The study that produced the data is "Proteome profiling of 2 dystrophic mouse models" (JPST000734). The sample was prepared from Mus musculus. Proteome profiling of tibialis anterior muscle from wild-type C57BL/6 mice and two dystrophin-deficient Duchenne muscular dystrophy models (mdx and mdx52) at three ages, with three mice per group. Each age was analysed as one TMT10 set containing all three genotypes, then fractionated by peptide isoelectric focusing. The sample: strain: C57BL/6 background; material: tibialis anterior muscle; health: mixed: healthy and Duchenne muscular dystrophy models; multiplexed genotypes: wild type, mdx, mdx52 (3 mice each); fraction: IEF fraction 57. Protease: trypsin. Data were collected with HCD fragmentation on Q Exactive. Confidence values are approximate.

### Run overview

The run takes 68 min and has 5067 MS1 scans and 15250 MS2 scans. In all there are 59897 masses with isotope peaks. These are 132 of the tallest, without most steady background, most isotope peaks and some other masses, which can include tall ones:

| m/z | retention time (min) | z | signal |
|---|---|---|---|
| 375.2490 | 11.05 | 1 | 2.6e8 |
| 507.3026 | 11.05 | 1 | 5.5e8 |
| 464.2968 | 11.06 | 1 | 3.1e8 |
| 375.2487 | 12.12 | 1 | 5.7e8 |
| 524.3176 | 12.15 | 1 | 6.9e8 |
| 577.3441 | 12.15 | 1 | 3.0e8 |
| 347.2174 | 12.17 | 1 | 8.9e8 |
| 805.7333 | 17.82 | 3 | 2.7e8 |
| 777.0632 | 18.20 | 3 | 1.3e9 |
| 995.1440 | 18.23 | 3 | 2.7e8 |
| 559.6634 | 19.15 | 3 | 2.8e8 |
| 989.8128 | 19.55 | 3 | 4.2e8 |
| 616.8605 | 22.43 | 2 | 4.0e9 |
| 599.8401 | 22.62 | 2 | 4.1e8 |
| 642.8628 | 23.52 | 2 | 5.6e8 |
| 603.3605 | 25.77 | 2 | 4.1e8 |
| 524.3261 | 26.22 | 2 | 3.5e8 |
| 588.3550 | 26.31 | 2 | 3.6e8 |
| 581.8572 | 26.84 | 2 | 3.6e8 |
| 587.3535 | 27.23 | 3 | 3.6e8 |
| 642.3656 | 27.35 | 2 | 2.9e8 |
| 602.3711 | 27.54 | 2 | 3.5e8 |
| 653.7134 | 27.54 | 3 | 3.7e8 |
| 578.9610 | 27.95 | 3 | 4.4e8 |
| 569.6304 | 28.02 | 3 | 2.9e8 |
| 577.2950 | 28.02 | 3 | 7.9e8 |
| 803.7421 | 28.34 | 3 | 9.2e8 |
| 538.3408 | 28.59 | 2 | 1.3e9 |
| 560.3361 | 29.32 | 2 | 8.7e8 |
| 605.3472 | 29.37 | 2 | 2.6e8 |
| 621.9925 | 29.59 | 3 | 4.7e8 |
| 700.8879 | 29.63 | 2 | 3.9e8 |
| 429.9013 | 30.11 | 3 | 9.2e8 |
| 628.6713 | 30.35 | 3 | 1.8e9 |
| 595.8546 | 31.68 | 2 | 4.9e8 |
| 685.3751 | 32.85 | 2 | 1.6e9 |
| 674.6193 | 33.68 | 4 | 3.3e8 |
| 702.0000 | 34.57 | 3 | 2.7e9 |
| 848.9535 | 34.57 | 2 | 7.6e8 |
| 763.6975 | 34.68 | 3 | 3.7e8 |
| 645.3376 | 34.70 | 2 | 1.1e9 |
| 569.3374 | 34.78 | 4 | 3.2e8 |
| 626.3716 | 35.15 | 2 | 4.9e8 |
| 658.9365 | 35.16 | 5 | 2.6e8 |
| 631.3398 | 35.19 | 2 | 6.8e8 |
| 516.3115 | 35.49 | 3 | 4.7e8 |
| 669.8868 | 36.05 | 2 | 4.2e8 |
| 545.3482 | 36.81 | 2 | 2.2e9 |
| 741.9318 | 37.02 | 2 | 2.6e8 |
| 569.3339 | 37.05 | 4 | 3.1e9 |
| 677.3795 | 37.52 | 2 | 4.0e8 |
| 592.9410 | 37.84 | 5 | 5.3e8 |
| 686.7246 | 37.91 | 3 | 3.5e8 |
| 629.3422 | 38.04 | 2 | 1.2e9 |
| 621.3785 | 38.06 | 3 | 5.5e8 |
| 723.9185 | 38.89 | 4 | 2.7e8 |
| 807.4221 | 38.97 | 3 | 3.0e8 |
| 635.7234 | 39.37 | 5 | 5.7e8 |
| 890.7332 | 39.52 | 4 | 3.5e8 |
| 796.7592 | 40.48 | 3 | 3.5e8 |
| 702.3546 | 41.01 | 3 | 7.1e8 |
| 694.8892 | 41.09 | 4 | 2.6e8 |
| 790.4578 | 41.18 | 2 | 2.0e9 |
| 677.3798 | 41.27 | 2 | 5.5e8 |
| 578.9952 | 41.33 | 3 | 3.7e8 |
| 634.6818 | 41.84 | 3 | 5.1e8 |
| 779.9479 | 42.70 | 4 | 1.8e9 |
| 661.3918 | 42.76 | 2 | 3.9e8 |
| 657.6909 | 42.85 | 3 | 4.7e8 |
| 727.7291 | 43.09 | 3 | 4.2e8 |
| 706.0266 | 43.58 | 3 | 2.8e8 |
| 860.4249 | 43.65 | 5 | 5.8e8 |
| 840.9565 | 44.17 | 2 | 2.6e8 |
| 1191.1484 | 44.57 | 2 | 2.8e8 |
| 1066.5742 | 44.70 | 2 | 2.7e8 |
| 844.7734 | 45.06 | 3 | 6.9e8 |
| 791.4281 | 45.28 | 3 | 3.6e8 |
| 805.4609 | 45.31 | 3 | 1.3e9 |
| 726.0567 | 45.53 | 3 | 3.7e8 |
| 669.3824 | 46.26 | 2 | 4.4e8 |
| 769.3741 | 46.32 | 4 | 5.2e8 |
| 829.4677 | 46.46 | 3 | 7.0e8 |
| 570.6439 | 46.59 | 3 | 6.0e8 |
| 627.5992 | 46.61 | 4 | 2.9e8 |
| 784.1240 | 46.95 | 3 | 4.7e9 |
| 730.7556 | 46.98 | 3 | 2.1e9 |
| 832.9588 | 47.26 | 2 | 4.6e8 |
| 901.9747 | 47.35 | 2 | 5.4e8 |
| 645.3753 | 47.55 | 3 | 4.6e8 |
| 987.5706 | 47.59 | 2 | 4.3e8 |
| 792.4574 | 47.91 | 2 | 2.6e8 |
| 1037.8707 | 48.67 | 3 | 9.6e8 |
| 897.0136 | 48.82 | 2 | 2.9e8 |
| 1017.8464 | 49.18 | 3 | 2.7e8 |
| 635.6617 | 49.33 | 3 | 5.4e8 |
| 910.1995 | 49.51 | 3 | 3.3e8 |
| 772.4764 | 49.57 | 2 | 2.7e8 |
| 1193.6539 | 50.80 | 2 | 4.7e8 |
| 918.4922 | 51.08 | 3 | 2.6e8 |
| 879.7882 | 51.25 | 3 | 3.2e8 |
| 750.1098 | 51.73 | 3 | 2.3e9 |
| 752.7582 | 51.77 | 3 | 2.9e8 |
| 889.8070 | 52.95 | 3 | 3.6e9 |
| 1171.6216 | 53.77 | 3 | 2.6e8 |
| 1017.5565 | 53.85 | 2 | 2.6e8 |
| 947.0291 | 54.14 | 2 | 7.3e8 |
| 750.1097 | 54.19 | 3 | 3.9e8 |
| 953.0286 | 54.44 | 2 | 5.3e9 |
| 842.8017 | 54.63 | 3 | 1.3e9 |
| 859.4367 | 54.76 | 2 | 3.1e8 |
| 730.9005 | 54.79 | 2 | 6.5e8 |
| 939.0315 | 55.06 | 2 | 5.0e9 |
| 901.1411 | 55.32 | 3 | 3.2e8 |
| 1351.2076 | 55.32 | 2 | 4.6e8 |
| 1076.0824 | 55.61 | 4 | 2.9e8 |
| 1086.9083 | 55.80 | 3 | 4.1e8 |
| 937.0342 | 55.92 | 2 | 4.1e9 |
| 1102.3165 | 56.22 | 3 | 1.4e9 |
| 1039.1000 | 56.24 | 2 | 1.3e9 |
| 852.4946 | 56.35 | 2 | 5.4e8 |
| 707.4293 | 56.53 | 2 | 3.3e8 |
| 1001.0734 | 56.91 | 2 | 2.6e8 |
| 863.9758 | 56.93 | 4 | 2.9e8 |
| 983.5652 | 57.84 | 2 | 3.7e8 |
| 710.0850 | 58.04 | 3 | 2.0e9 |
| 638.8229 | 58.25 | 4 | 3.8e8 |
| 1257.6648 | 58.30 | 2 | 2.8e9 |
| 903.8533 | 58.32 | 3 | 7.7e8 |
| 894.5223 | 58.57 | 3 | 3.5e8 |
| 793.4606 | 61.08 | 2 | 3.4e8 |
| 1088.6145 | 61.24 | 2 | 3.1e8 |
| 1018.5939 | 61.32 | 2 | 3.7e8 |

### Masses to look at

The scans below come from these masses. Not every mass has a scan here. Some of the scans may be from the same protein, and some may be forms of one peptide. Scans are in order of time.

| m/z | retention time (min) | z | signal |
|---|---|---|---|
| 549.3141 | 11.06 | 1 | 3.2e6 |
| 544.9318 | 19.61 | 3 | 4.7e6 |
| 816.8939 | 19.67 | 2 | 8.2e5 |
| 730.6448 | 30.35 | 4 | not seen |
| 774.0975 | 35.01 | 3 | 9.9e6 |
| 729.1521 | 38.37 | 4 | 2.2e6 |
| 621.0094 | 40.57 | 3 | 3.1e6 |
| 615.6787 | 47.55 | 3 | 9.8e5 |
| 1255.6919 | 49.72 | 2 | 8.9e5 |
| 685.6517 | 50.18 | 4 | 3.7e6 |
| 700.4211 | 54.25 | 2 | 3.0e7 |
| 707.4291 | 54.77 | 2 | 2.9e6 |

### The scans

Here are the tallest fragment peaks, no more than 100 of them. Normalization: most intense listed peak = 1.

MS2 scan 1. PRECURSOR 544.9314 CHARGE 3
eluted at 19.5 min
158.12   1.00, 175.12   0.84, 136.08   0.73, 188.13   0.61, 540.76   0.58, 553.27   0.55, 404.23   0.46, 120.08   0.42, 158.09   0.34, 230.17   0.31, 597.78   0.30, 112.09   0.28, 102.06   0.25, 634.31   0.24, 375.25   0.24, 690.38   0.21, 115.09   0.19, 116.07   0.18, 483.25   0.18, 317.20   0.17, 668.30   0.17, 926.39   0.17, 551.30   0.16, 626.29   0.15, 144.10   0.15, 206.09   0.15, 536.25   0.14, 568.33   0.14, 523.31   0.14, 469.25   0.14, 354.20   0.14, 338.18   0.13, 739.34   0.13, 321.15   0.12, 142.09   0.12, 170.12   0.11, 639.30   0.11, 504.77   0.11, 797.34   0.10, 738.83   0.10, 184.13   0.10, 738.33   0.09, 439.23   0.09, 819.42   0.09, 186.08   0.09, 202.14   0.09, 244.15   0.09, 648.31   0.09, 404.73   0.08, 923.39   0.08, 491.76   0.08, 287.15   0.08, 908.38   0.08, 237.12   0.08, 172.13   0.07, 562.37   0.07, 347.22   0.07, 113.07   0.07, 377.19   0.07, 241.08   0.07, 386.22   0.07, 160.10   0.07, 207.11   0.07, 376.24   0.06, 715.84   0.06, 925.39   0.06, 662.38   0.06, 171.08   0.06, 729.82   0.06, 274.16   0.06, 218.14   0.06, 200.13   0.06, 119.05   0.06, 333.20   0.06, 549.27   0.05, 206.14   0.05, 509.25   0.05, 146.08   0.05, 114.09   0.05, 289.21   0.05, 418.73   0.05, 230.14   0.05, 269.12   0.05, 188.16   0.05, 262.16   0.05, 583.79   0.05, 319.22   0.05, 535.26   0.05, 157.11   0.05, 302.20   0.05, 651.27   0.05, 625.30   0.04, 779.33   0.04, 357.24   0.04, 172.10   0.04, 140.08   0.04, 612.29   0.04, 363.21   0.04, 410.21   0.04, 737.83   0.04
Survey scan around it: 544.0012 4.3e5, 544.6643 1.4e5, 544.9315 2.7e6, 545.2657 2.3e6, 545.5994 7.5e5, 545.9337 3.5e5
Rank 1: [+229.1629]-SSFREEDNTYR 0.99
Source protein: AP-1 complex subunit gamma-1 (Ap1g1, P22892)
Peak labels: 175.12 is y1, 338.18 is y2, 439.23 is y3, 553.27 is y4, 668.30 is y5, 797.34 is y6, 926.39 is y7, 317.20 is b1, 404.23 is b2, 551.30 is b3, 354.20 is b4^2, 418.73 is b5^2, 483.25 is b6^2, 540.76 is b7^2, 597.78 is b8^2, 648.31 is b9^2, 157.11 is y1-18, 158.09 is y1-17, 321.15 is y2-17, 535.26 is y4-18, 536.25 is y4-17, 651.27 is y5-17, 779.33 is y6-18, 908.38 is y7-18, 386.22 is b2-18, 690.38 is b4-17, 819.42 is b5-17, 410.21 is b5-17^2, 639.30 is b9-18^2, 289.21 is a1, 376.24 is a2, 523.31 is a3, 102.06 is imm E, 112.09 is imm R-17, 120.08 is imm F, 136.08 is imm Y, 230.17 is cleaved tag

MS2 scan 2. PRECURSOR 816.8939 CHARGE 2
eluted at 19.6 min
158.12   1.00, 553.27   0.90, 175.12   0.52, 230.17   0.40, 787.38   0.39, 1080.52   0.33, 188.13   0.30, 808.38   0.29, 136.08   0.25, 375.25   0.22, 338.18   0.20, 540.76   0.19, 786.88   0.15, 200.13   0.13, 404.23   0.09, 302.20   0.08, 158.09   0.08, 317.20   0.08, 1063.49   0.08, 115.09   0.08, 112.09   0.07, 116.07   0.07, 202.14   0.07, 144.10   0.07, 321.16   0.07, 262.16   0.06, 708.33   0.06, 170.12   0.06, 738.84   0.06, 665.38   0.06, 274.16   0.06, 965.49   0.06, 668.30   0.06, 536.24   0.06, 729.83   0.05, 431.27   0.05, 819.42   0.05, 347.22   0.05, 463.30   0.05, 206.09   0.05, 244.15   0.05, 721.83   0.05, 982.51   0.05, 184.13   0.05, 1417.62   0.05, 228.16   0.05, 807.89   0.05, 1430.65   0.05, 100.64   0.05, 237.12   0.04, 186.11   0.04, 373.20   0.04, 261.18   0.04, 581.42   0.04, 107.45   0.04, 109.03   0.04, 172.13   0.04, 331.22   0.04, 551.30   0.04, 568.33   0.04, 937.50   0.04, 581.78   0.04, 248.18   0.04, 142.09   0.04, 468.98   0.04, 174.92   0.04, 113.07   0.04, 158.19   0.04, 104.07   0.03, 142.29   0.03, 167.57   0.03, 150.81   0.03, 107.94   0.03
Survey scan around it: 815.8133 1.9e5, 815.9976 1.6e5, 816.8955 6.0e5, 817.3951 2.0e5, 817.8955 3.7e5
Same neutral mass as scan 1, in a different charge state and at about the same time. Recurring here: that scan's b1, b2, b3, b7^2, y1, y2, y4 and y5.
Rank 1: [+229.1629]-SSFREEDNTYR 0.99
Source protein: AP-1 complex subunit gamma-1 (Ap1g1, P22892)
Peak labels: 175.12 is y1, 338.18 is y2, 553.27 is y4, 668.30 is y5, 317.20 is b1, 404.23 is b2, 551.30 is b3, 965.49 is b6, 1080.52 is b7, 540.76 is b7^2, 729.83 is b10^2, 158.09 is y1-17, 321.16 is y2-17, 536.24 is y4-17, 819.42 is b5-17, 1063.49 is b7-17, 937.50 is a6, 807.89 is precursor-18^2, 808.38 is precursor-17^2, 112.09 is imm R-17, 136.08 is imm Y, 230.17 is cleaved tag

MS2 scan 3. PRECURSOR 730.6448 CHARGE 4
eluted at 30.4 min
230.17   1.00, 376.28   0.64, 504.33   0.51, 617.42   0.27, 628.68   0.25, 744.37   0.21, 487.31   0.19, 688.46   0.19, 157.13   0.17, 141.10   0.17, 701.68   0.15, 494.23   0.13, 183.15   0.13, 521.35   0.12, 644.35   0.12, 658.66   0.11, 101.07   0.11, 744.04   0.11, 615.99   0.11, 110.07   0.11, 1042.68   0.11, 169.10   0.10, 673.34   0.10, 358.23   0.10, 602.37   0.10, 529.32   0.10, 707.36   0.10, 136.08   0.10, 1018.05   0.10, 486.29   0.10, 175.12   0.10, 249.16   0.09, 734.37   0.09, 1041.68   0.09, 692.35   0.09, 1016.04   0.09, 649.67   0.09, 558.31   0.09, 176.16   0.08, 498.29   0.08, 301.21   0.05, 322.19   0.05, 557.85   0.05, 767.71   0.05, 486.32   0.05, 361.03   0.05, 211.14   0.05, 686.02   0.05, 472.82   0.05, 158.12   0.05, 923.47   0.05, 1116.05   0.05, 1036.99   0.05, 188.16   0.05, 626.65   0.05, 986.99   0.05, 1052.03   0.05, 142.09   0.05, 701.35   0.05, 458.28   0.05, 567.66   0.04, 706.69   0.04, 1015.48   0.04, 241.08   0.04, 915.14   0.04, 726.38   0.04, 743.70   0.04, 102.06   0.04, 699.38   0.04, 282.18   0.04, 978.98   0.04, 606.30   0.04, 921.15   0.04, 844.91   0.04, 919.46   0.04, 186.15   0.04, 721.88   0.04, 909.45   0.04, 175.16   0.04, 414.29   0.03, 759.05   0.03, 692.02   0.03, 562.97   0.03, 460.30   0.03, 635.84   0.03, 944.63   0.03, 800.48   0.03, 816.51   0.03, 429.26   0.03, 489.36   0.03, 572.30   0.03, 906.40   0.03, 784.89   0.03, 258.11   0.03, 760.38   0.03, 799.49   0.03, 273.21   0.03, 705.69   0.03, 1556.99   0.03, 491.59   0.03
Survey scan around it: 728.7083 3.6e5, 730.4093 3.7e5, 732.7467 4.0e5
Rank 1: [+229.1629]-QAEDRC[+57.0215]K[+229.1629]QLEEEQQALQK[+229.1629] at M+1 0.99
Source protein: Tropomyosin beta chain (Tpm2, P58774)
Peak labels: 376.28 is y1, 504.33 is y2, 617.42 is y3, 688.46 is y4, 816.51 is y5, 358.23 is b1, 429.26 is b2, 558.31 is b3, 673.34 is b4, 923.47 is b11^2, 615.99 is b11^3, 1052.03 is b13^2, 701.68 is b13^3, 1116.05 is b14^2, 744.37 is b14^3, 486.32 is y2-18, 487.31 is y2-17, 799.49 is y5-17, 978.98 is b12-18^2, 101.07 is imm Q, 102.06 is imm E, 230.17 is cleaved tag

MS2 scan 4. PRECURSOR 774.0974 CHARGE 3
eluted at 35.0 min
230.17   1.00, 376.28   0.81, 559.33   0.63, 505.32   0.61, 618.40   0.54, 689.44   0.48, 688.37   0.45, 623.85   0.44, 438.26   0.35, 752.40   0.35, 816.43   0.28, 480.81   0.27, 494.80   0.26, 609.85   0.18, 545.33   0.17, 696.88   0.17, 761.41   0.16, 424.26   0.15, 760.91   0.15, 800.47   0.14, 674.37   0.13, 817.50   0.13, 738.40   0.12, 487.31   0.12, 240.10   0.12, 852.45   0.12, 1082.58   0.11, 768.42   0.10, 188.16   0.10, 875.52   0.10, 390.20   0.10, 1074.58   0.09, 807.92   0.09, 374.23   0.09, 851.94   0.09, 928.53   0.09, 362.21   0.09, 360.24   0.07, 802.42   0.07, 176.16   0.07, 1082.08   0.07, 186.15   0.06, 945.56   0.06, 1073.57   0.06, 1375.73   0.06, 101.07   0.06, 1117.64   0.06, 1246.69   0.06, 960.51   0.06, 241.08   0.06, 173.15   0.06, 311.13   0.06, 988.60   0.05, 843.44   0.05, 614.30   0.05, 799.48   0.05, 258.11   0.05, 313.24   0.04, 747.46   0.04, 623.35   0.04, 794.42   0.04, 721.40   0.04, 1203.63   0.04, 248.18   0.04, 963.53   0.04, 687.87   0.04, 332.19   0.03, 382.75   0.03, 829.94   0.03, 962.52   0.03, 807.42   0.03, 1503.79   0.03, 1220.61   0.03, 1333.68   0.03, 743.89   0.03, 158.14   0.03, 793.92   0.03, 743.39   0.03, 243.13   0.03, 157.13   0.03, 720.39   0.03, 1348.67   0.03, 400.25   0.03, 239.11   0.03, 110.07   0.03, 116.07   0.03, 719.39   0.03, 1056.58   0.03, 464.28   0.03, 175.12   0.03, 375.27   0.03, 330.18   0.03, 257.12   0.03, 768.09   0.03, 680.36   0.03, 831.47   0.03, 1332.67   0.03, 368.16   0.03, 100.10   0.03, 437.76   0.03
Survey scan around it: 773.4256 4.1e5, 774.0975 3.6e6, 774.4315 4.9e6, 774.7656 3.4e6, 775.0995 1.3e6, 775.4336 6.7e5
Rank 1: [+229.1629]-C[+57.0215]K[+229.1629]QLEEEQQALQ[+0.9840]K[+229.1629] 0.99
Source protein: Tropomyosin beta chain (Tpm2, P58774)
Peak labels: 376.28 is y1, 505.32 is y2, 618.40 is y3, 689.44 is y4, 817.50 is y5, 945.56 is y6, 1203.63 is y8, 1332.67 is y9, 390.20 is b1, 747.46 is b2, 374.23 is b2^2, 875.52 is b3, 438.26 is b3^2, 988.60 is b4, 494.80 is b4^2, 1117.64 is b5, 559.33 is b5^2, 1246.69 is b6, 623.85 is b6^2, 1375.73 is b7, 688.37 is b7^2, 1503.79 is b8, 752.40 is b8^2, 816.43 is b9^2, 851.94 is b10^2, 487.31 is y2-18, 800.47 is y5-17, 928.53 is y6-17, 1056.58 is y7-18, 743.39 is b8-18^2, 743.89 is b8-17^2, 807.42 is b9-18^2, 807.92 is b9-17^2, 843.44 is b10-17^2, 362.21 is a1, 768.09 is precursor-18^3, 768.42 is precursor-17^3, 240.10 is EQ-18 internal, 243.13 is LE internal, 257.12 is QQ internal, 258.11 is EQ internal, 101.07 is imm Q, 230.17 is cleaved tag, 852.45 is b10^2 13C, 1333.68 is y9 13C

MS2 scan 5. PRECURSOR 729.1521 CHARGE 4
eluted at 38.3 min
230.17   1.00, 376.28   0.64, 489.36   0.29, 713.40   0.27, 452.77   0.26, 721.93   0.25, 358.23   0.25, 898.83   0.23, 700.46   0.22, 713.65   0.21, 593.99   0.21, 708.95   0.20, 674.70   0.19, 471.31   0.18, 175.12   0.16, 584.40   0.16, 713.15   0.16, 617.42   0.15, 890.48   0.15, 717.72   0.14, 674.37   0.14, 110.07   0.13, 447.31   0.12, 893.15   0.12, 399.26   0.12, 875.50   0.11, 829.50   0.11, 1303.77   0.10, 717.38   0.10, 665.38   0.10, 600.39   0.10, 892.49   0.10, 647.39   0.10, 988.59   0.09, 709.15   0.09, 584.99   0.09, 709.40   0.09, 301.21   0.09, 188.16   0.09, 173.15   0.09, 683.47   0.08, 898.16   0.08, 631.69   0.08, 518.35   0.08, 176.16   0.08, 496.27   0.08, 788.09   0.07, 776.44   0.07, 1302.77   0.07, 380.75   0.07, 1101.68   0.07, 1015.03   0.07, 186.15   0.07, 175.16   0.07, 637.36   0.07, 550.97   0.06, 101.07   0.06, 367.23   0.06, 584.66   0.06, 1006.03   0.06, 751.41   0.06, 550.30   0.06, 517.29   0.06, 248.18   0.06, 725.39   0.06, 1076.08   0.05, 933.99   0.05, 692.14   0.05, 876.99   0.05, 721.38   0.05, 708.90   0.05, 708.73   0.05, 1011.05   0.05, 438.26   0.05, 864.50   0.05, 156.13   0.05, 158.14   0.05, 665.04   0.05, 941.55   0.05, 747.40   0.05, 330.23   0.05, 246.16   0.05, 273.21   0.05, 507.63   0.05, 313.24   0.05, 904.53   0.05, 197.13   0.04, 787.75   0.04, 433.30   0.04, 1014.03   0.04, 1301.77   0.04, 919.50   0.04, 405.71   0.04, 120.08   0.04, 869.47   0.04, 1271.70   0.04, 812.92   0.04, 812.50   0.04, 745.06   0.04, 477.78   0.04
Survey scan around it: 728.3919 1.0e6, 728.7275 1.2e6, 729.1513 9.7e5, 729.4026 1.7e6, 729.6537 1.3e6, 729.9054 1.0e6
Rank 1: [+229.1629]-AMK[+229.1629]DEEK[+229.1629]MELQEM[+15.9949]QLK[+229.1629] 0.98
Source protein: Tropomyosin beta chain (Tpm2, P58774)
Peak labels: 376.28 is y1, 489.36 is y2, 617.42 is y3, 584.66 is y10^3, 301.21 is b1, 904.53 is b4, 452.77 is b4^2, 517.29 is b5^2, 550.97 is b8^3, 890.48 is b9^2, 593.99 is b9^3, 631.69 is b10^3, 1011.05 is b11^2, 674.37 is b11^3, 717.38 is b12^3, 600.39 is y3-17, 700.46 is y4-64, 829.50 is y5-64, 273.21 is a1, 713.15 is precursor-64^4, 101.07 is imm Q, 230.17 is cleaved tag, 584.99 is y10^3 13C, 674.70 is b11^3 13C, 713.40 is precursor-64^4 13C, 713.65 is precursor-64^4 13C2, 717.72 is b12^3 13C

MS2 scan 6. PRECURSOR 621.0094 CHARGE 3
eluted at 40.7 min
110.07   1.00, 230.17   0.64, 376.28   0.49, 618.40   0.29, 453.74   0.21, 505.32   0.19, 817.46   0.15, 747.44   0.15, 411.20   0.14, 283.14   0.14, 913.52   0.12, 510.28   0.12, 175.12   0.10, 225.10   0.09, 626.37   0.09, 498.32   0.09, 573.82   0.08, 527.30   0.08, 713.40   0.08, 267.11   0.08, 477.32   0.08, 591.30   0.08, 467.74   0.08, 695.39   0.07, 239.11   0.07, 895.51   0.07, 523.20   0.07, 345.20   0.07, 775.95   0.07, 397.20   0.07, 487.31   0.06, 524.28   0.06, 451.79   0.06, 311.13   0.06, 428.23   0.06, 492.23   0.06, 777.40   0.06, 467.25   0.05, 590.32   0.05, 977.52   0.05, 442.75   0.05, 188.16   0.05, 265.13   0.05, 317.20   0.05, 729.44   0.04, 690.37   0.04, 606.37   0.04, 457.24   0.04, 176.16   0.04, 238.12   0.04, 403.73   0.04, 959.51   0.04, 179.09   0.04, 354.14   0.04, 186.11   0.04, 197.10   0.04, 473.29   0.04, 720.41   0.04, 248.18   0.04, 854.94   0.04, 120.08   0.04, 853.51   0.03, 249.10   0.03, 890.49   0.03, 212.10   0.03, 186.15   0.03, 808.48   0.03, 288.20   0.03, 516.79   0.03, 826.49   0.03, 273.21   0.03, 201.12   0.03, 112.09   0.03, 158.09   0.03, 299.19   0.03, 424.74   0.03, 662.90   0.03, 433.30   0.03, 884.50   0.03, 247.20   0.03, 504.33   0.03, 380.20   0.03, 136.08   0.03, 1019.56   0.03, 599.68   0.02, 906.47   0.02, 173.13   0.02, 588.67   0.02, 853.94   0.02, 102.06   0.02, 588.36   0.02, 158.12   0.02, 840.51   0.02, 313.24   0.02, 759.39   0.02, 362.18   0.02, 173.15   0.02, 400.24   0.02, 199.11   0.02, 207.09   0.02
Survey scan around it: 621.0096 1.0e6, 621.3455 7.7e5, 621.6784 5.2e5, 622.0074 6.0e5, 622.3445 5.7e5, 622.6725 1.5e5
Rank 1: [+229.1629]-DM[+15.9949]VVSLSHELEK[+229.1629] 0.99
Source protein: Tuftelin-interacting protein 11 (Tfip11, Q9ERA6)
Peak labels: 376.28 is y1, 505.32 is y2, 618.40 is y3, 747.44 is y4, 884.50 is y5, 442.75 is y5^2, 345.20 is b1, 492.23 is b2, 591.30 is b3, 690.37 is b4, 777.40 is b5, 890.49 is b6, 977.52 is b7, 487.31 is y2-18, 729.44 is y4-18, 428.23 is b2-64, 527.30 is b3-64, 626.37 is b4-64, 713.40 is b5-64, 759.39 is b5-18, 826.49 is b6-64, 913.52 is b7-64, 959.51 is b7-18, 317.20 is a1, 599.68 is precursor-64^3, 354.14 is SHE internal, 102.06 is imm E, 110.07 is imm H, 230.17 is cleaved tag

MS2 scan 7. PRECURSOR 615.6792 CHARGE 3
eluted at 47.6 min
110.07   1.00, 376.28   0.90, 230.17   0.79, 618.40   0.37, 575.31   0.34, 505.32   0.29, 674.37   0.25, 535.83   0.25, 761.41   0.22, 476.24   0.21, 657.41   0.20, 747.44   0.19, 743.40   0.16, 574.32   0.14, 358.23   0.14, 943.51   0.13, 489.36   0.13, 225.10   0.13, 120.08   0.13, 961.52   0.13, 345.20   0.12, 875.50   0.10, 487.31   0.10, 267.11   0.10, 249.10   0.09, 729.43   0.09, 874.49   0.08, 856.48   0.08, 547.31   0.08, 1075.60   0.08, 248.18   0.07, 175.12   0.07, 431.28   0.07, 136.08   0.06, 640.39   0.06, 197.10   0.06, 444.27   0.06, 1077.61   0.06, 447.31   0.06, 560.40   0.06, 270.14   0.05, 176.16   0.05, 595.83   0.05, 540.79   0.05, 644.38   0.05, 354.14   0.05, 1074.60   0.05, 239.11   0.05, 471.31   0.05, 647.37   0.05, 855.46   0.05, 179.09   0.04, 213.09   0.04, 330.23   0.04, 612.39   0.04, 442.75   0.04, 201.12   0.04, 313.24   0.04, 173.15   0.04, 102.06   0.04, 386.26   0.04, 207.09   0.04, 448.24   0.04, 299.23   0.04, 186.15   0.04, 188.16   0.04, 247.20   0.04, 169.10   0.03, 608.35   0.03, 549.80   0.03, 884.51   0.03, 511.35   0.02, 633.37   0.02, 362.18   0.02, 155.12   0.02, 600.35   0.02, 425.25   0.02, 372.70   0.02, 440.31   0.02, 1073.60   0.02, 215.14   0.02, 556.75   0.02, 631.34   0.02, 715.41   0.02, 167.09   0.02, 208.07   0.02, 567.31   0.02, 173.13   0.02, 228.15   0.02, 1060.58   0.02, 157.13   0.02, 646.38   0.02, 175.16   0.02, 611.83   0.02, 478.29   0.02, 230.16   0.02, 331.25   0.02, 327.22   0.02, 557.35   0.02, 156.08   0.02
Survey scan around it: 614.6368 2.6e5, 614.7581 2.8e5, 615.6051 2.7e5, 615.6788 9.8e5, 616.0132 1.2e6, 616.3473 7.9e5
Compared with scan 6, this peptide measures about 15.99 Da lighter. Recurring here: scan 6's b1, y1, y2, y3, y4, y5 and y5^2. Shifted by that mass: scan 6's b2 to 476.24, b3 to 575.31, b4 to 674.37, b5 to 761.41, b6 to 874.49.
Rank 1: [+229.1629]-DMVVSLSHELEK[+229.1629] 0.99
Source protein: Tuftelin-interacting protein 11 (Tfip11, Q9ERA6)
Peak labels: 376.28 is y1, 505.32 is y2, 618.40 is y3, 747.44 is y4, 884.51 is y5, 442.75 is y5^2, 345.20 is b1, 476.24 is b2, 575.31 is b3, 674.37 is b4, 761.41 is b5, 874.49 is b6, 961.52 is b7, 549.80 is b8^2, 487.31 is y2-18, 729.43 is y4-18, 743.40 is b5-18, 856.48 is b6-18, 943.51 is b7-18, 540.79 is b8-18^2, 448.24 is a2, 547.31 is a3, 646.38 is a4, 173.13 is SL-28 internal, 197.10 is SH-28 internal, 201.12 is SL internal, 207.09 is SH-18 internal, 225.10 is SH internal, 239.11 is HE-28 internal, 249.10 is HE-18 internal, 267.11 is HE internal, 354.14 is SHE internal, 102.06 is imm E, 110.07 is imm H, 230.17 is cleaved tag

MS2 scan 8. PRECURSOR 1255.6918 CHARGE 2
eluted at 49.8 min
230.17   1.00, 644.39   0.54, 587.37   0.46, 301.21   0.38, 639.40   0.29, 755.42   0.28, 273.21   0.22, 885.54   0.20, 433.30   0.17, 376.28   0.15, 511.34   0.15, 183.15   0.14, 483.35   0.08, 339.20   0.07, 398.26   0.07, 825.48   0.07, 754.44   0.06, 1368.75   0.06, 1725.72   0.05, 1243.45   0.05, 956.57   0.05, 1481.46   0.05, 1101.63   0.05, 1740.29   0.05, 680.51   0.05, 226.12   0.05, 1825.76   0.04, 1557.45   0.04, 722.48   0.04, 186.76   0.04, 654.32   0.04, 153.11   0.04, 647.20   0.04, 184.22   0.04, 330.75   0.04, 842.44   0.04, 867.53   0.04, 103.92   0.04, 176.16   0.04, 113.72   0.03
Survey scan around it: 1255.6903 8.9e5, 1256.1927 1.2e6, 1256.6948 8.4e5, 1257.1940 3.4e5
Rank 1: [+229.1629]-APIQWEERN[+0.9840]VTAIQGPGGK[+229.1629] 0.85; alternatively none of these 0.15
Source protein: Isocitrate dehydrogenase [NAD] subunit alpha, mitochondrial (Idh3a, Q9D6R2)
Peak labels: 376.28 is y1, 433.30 is y2, 587.37 is y4, 644.39 is y5, 885.54 is y7, 956.57 is y8, 301.21 is b1, 398.26 is b2, 511.34 is b3, 639.40 is b4, 825.48 is b5, 755.42 is y6-17, 273.21 is a1, 483.35 is a3, 339.20 is PIQ internal, 654.32 is PIQWE internal, 230.17 is cleaved tag

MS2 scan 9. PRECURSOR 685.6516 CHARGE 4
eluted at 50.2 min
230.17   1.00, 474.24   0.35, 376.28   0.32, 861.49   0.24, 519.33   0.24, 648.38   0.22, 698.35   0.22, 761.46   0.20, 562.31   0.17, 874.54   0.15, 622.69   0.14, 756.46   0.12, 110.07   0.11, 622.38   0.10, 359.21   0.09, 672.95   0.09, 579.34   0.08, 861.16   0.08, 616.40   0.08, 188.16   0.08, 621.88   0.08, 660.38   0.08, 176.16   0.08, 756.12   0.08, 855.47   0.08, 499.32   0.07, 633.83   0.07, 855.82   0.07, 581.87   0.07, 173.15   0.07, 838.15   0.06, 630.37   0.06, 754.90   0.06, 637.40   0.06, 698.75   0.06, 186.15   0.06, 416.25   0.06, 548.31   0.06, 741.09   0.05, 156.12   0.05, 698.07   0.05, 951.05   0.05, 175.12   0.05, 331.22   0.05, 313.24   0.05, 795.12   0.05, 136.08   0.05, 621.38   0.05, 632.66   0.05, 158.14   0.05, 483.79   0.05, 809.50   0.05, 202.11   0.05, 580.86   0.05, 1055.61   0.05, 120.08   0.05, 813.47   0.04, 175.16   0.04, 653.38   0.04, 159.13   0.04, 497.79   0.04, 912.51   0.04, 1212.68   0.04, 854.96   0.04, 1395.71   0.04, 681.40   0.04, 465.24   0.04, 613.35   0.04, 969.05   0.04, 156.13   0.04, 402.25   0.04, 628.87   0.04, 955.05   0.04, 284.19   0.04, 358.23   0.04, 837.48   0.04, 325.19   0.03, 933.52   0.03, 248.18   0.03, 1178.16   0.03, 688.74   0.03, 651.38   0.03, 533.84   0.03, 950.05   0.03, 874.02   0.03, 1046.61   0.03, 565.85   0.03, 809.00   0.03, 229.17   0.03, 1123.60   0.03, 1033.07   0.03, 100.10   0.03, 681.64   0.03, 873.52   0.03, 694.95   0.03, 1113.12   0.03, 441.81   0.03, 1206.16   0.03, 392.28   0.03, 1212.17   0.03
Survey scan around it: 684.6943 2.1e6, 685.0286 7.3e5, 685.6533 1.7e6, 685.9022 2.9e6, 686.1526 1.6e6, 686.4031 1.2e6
Rank 1: [+229.1629]-EDK[+229.1629]YEE[+14.0157]EIK[+229.1629]LLEE[+14.0157]K[+229.1629] 0.80; alternatively [+229.1629]-EDK[+229.1629]YEEE[+14.0157]IK[+229.1629]LLEE[+14.0157]K[+229.1629] 0.10
Same sequence; the site is what is uncertain.
Source protein: Tropomyosin beta chain (Tpm2, P58774)
Peak labels, assuming the first: 376.28 is y1, 519.33 is y2, 648.38 is y3, 761.46 is y4, 874.54 is y5, 616.40 is y6^2, 672.95 is y7^2, 809.00 is y9^2, 873.52 is y10^2, 955.05 is y11^2, 756.12 is y12^3, 359.21 is b1, 474.24 is b2, 416.25 is b3^2, 497.79 is b4^2, 1123.60 is b5, 562.31 is b5^2, 633.83 is b6^2, 1395.71 is b7, 698.35 is b7^2, 754.90 is b8^2, 933.52 is b9^2, 622.69 is b9^3, 660.38 is b10^3, 1046.61 is b11^2, 698.07 is b11^3, 741.09 is b12^3, 630.37 is y3-18, 331.22 is a1, 681.40 is precursor-17^4, 136.08 is imm Y, 230.17 is cleaved tag, 756.46 is y12^3 13C, 809.50 is y9^2 13C, 874.02 is y10^2 13C

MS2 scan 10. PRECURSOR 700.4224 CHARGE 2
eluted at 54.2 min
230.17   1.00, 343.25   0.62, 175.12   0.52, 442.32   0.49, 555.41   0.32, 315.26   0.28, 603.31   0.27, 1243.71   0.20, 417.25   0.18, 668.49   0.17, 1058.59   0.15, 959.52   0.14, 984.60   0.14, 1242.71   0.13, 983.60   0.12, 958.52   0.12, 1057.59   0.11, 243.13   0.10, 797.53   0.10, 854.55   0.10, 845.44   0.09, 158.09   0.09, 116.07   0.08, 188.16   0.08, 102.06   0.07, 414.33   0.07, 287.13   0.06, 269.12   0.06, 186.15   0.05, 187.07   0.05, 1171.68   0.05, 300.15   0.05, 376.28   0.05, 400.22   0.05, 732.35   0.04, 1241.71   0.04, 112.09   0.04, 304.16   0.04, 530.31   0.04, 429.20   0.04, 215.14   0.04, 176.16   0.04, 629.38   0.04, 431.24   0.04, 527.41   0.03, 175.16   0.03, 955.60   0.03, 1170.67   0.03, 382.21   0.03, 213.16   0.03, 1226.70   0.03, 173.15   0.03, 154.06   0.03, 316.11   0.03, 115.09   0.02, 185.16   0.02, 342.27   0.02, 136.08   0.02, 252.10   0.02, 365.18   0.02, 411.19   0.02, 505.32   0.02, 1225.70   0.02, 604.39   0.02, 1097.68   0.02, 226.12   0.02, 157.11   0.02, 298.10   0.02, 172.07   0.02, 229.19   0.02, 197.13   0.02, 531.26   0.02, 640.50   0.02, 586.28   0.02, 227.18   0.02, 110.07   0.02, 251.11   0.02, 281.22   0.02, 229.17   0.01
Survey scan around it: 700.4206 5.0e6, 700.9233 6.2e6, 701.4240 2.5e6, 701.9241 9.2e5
Rank 1: [+229.1629]-LVILEGELER 0.99
Source protein: Tropomyosin beta chain (Tpm2, P58774)
Peak labels: 175.12 is y1, 304.16 is y2, 417.25 is y3, 603.31 is y5, 732.35 is y6, 845.44 is y7, 958.52 is y8, 1057.59 is y9, 343.25 is b1, 442.32 is b2, 555.41 is b3, 668.49 is b4, 797.53 is b5, 854.55 is b6, 983.60 is b7, 157.11 is y1-18, 158.09 is y1-17, 287.13 is y2-17, 400.22 is y3-17, 586.28 is y5-17, 315.26 is a1, 414.33 is a2, 527.41 is a3, 640.50 is a4, 955.60 is a7, 185.16 is VI-28 internal, 187.07 is EG internal, 213.16 is VI internal, 215.14 is LE-28 internal, 227.18 is IL internal, 243.13 is LE internal, 298.10 is EGE-18 internal, 300.15 is LEG internal, 316.11 is EGE internal, 429.20 is LEGE internal, 102.06 is imm E, 112.09 is imm R-17, 230.17 is cleaved tag, 959.52 is y8 13C, 984.60 is b7 13C

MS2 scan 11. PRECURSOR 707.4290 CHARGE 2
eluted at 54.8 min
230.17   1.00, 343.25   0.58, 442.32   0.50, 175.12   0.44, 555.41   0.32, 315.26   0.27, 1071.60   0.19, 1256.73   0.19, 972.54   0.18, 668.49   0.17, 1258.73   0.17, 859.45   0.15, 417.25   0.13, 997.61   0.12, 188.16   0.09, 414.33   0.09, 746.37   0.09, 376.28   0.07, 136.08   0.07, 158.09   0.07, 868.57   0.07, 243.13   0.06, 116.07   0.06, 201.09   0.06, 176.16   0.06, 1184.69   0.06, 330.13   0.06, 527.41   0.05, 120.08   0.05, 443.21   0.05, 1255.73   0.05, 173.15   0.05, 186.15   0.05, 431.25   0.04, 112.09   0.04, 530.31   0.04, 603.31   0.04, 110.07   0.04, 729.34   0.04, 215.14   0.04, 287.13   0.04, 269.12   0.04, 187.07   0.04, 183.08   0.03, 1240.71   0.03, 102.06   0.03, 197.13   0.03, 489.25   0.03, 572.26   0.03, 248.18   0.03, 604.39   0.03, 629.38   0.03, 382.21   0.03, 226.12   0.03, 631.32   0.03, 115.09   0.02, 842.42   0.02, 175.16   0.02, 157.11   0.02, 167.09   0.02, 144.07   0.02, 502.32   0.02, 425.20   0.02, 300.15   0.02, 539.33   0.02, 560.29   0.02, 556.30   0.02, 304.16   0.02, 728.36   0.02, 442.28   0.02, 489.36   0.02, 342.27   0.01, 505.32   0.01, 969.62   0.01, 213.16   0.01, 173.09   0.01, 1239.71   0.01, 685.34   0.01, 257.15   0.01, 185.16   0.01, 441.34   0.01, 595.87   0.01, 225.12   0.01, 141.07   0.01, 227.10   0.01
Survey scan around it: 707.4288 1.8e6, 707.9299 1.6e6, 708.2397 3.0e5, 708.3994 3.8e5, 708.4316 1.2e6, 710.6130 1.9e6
Against scan 10, this peptide measures about 14.01 Da heavier. The peaks in common include scan 10's b1, b2, b3, b4, y1, y2, y3 and y5. Shifted by that mass: that scan's b6 to 868.57, b7 to 997.61, y6 to 746.37, y7 to 859.45, y8 to 972.54.
Rank 1: [+229.1629]-LVILE[+14.0157]GELER 0.90
Source protein: Tropomyosin beta chain (Tpm2, P58774)
Peak labels: 175.12 is y1, 304.16 is y2, 417.25 is y3, 603.31 is y5, 746.37 is y6, 859.45 is y7, 972.54 is y8, 1071.60 is y9, 343.25 is b1, 442.32 is b2, 555.41 is b3, 668.49 is b4, 868.57 is b6, 997.61 is b7, 157.11 is y1-18, 158.09 is y1-17, 287.13 is y2-17, 728.36 is y6-18, 729.34 is y6-17, 842.42 is y7-17, 315.26 is a1, 414.33 is a2, 527.41 is a3, 969.62 is a7, 173.09 is E[+14.0157]G-28 internal, 183.08 is E[+14.0157]G-18 internal, 185.16 is VI-28 internal, 187.07 is GE internal, 201.09 is E[+14.0157]G internal, 213.16 is VI internal, 215.14 is EL-28 internal, 225.12 is EL-18 internal, 243.13 is EL internal, 257.15 is LE[+14.0157] internal, 300.15 is GEL internal, 330.13 is E[+14.0157]GE internal, 443.21 is LE[+14.0157]GE internal, 102.06 is imm E, 112.09 is imm R-17, 230.17 is cleaved tag

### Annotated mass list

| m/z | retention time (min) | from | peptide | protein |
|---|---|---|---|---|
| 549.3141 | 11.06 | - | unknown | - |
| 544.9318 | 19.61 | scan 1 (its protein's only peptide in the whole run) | [+229.1629]-SSFREEDNTYR | Ap1g1 (rests on one peptide) |
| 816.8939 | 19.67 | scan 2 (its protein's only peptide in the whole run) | [+229.1629]-SSFREEDNTYR | Ap1g1 (rests on one peptide) |
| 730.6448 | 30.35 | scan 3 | [+229.1629]-QAEDRC[+57.0215]K[+229.1629]QLEEEQQALQK[+229.1629] at M+1 | Tpm2 |
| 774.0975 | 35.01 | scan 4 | [+229.1629]-C[+57.0215]K[+229.1629]QLEEEQQALQ[+0.9840]K[+229.1629] | Tpm2 |
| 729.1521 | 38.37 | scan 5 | [+229.1629]-AMK[+229.1629]DEEK[+229.1629]MELQEM[+15.9949]QLK[+229.1629] | Tpm2 |
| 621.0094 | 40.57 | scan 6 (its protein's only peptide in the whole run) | [+229.1629]-DM[+15.9949]VVSLSHELEK[+229.1629] | Tfip11 (rests on one peptide) |
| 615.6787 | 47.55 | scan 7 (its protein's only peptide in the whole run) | [+229.1629]-DMVVSLSHELEK[+229.1629] | Tfip11 (rests on one peptide) |
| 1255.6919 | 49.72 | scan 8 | [+229.1629]-APIQWEERN[+0.9840]VTAIQGPGGK[+229.1629] | Idh3a |
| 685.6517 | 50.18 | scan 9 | [+229.1629]-EDK[+229.1629]YEE[+14.0157]EIK[+229.1629]LLEE[+14.0157]K[+229.1629] (site uncertain) | Tpm2 |
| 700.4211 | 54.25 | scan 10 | [+229.1629]-LVILEGELER | Tpm2 |
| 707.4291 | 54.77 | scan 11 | [+229.1629]-LVILE[+14.0157]GELER | Tpm2 |

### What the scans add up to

- Scans 3, 4, 5, 9, 10 and 11: 5 peptides of Tropomyosin beta chain (Tpm2, P58774). These scans cover residues 31-48, 134-149, 169-178 and 218-231 of its 284 residues.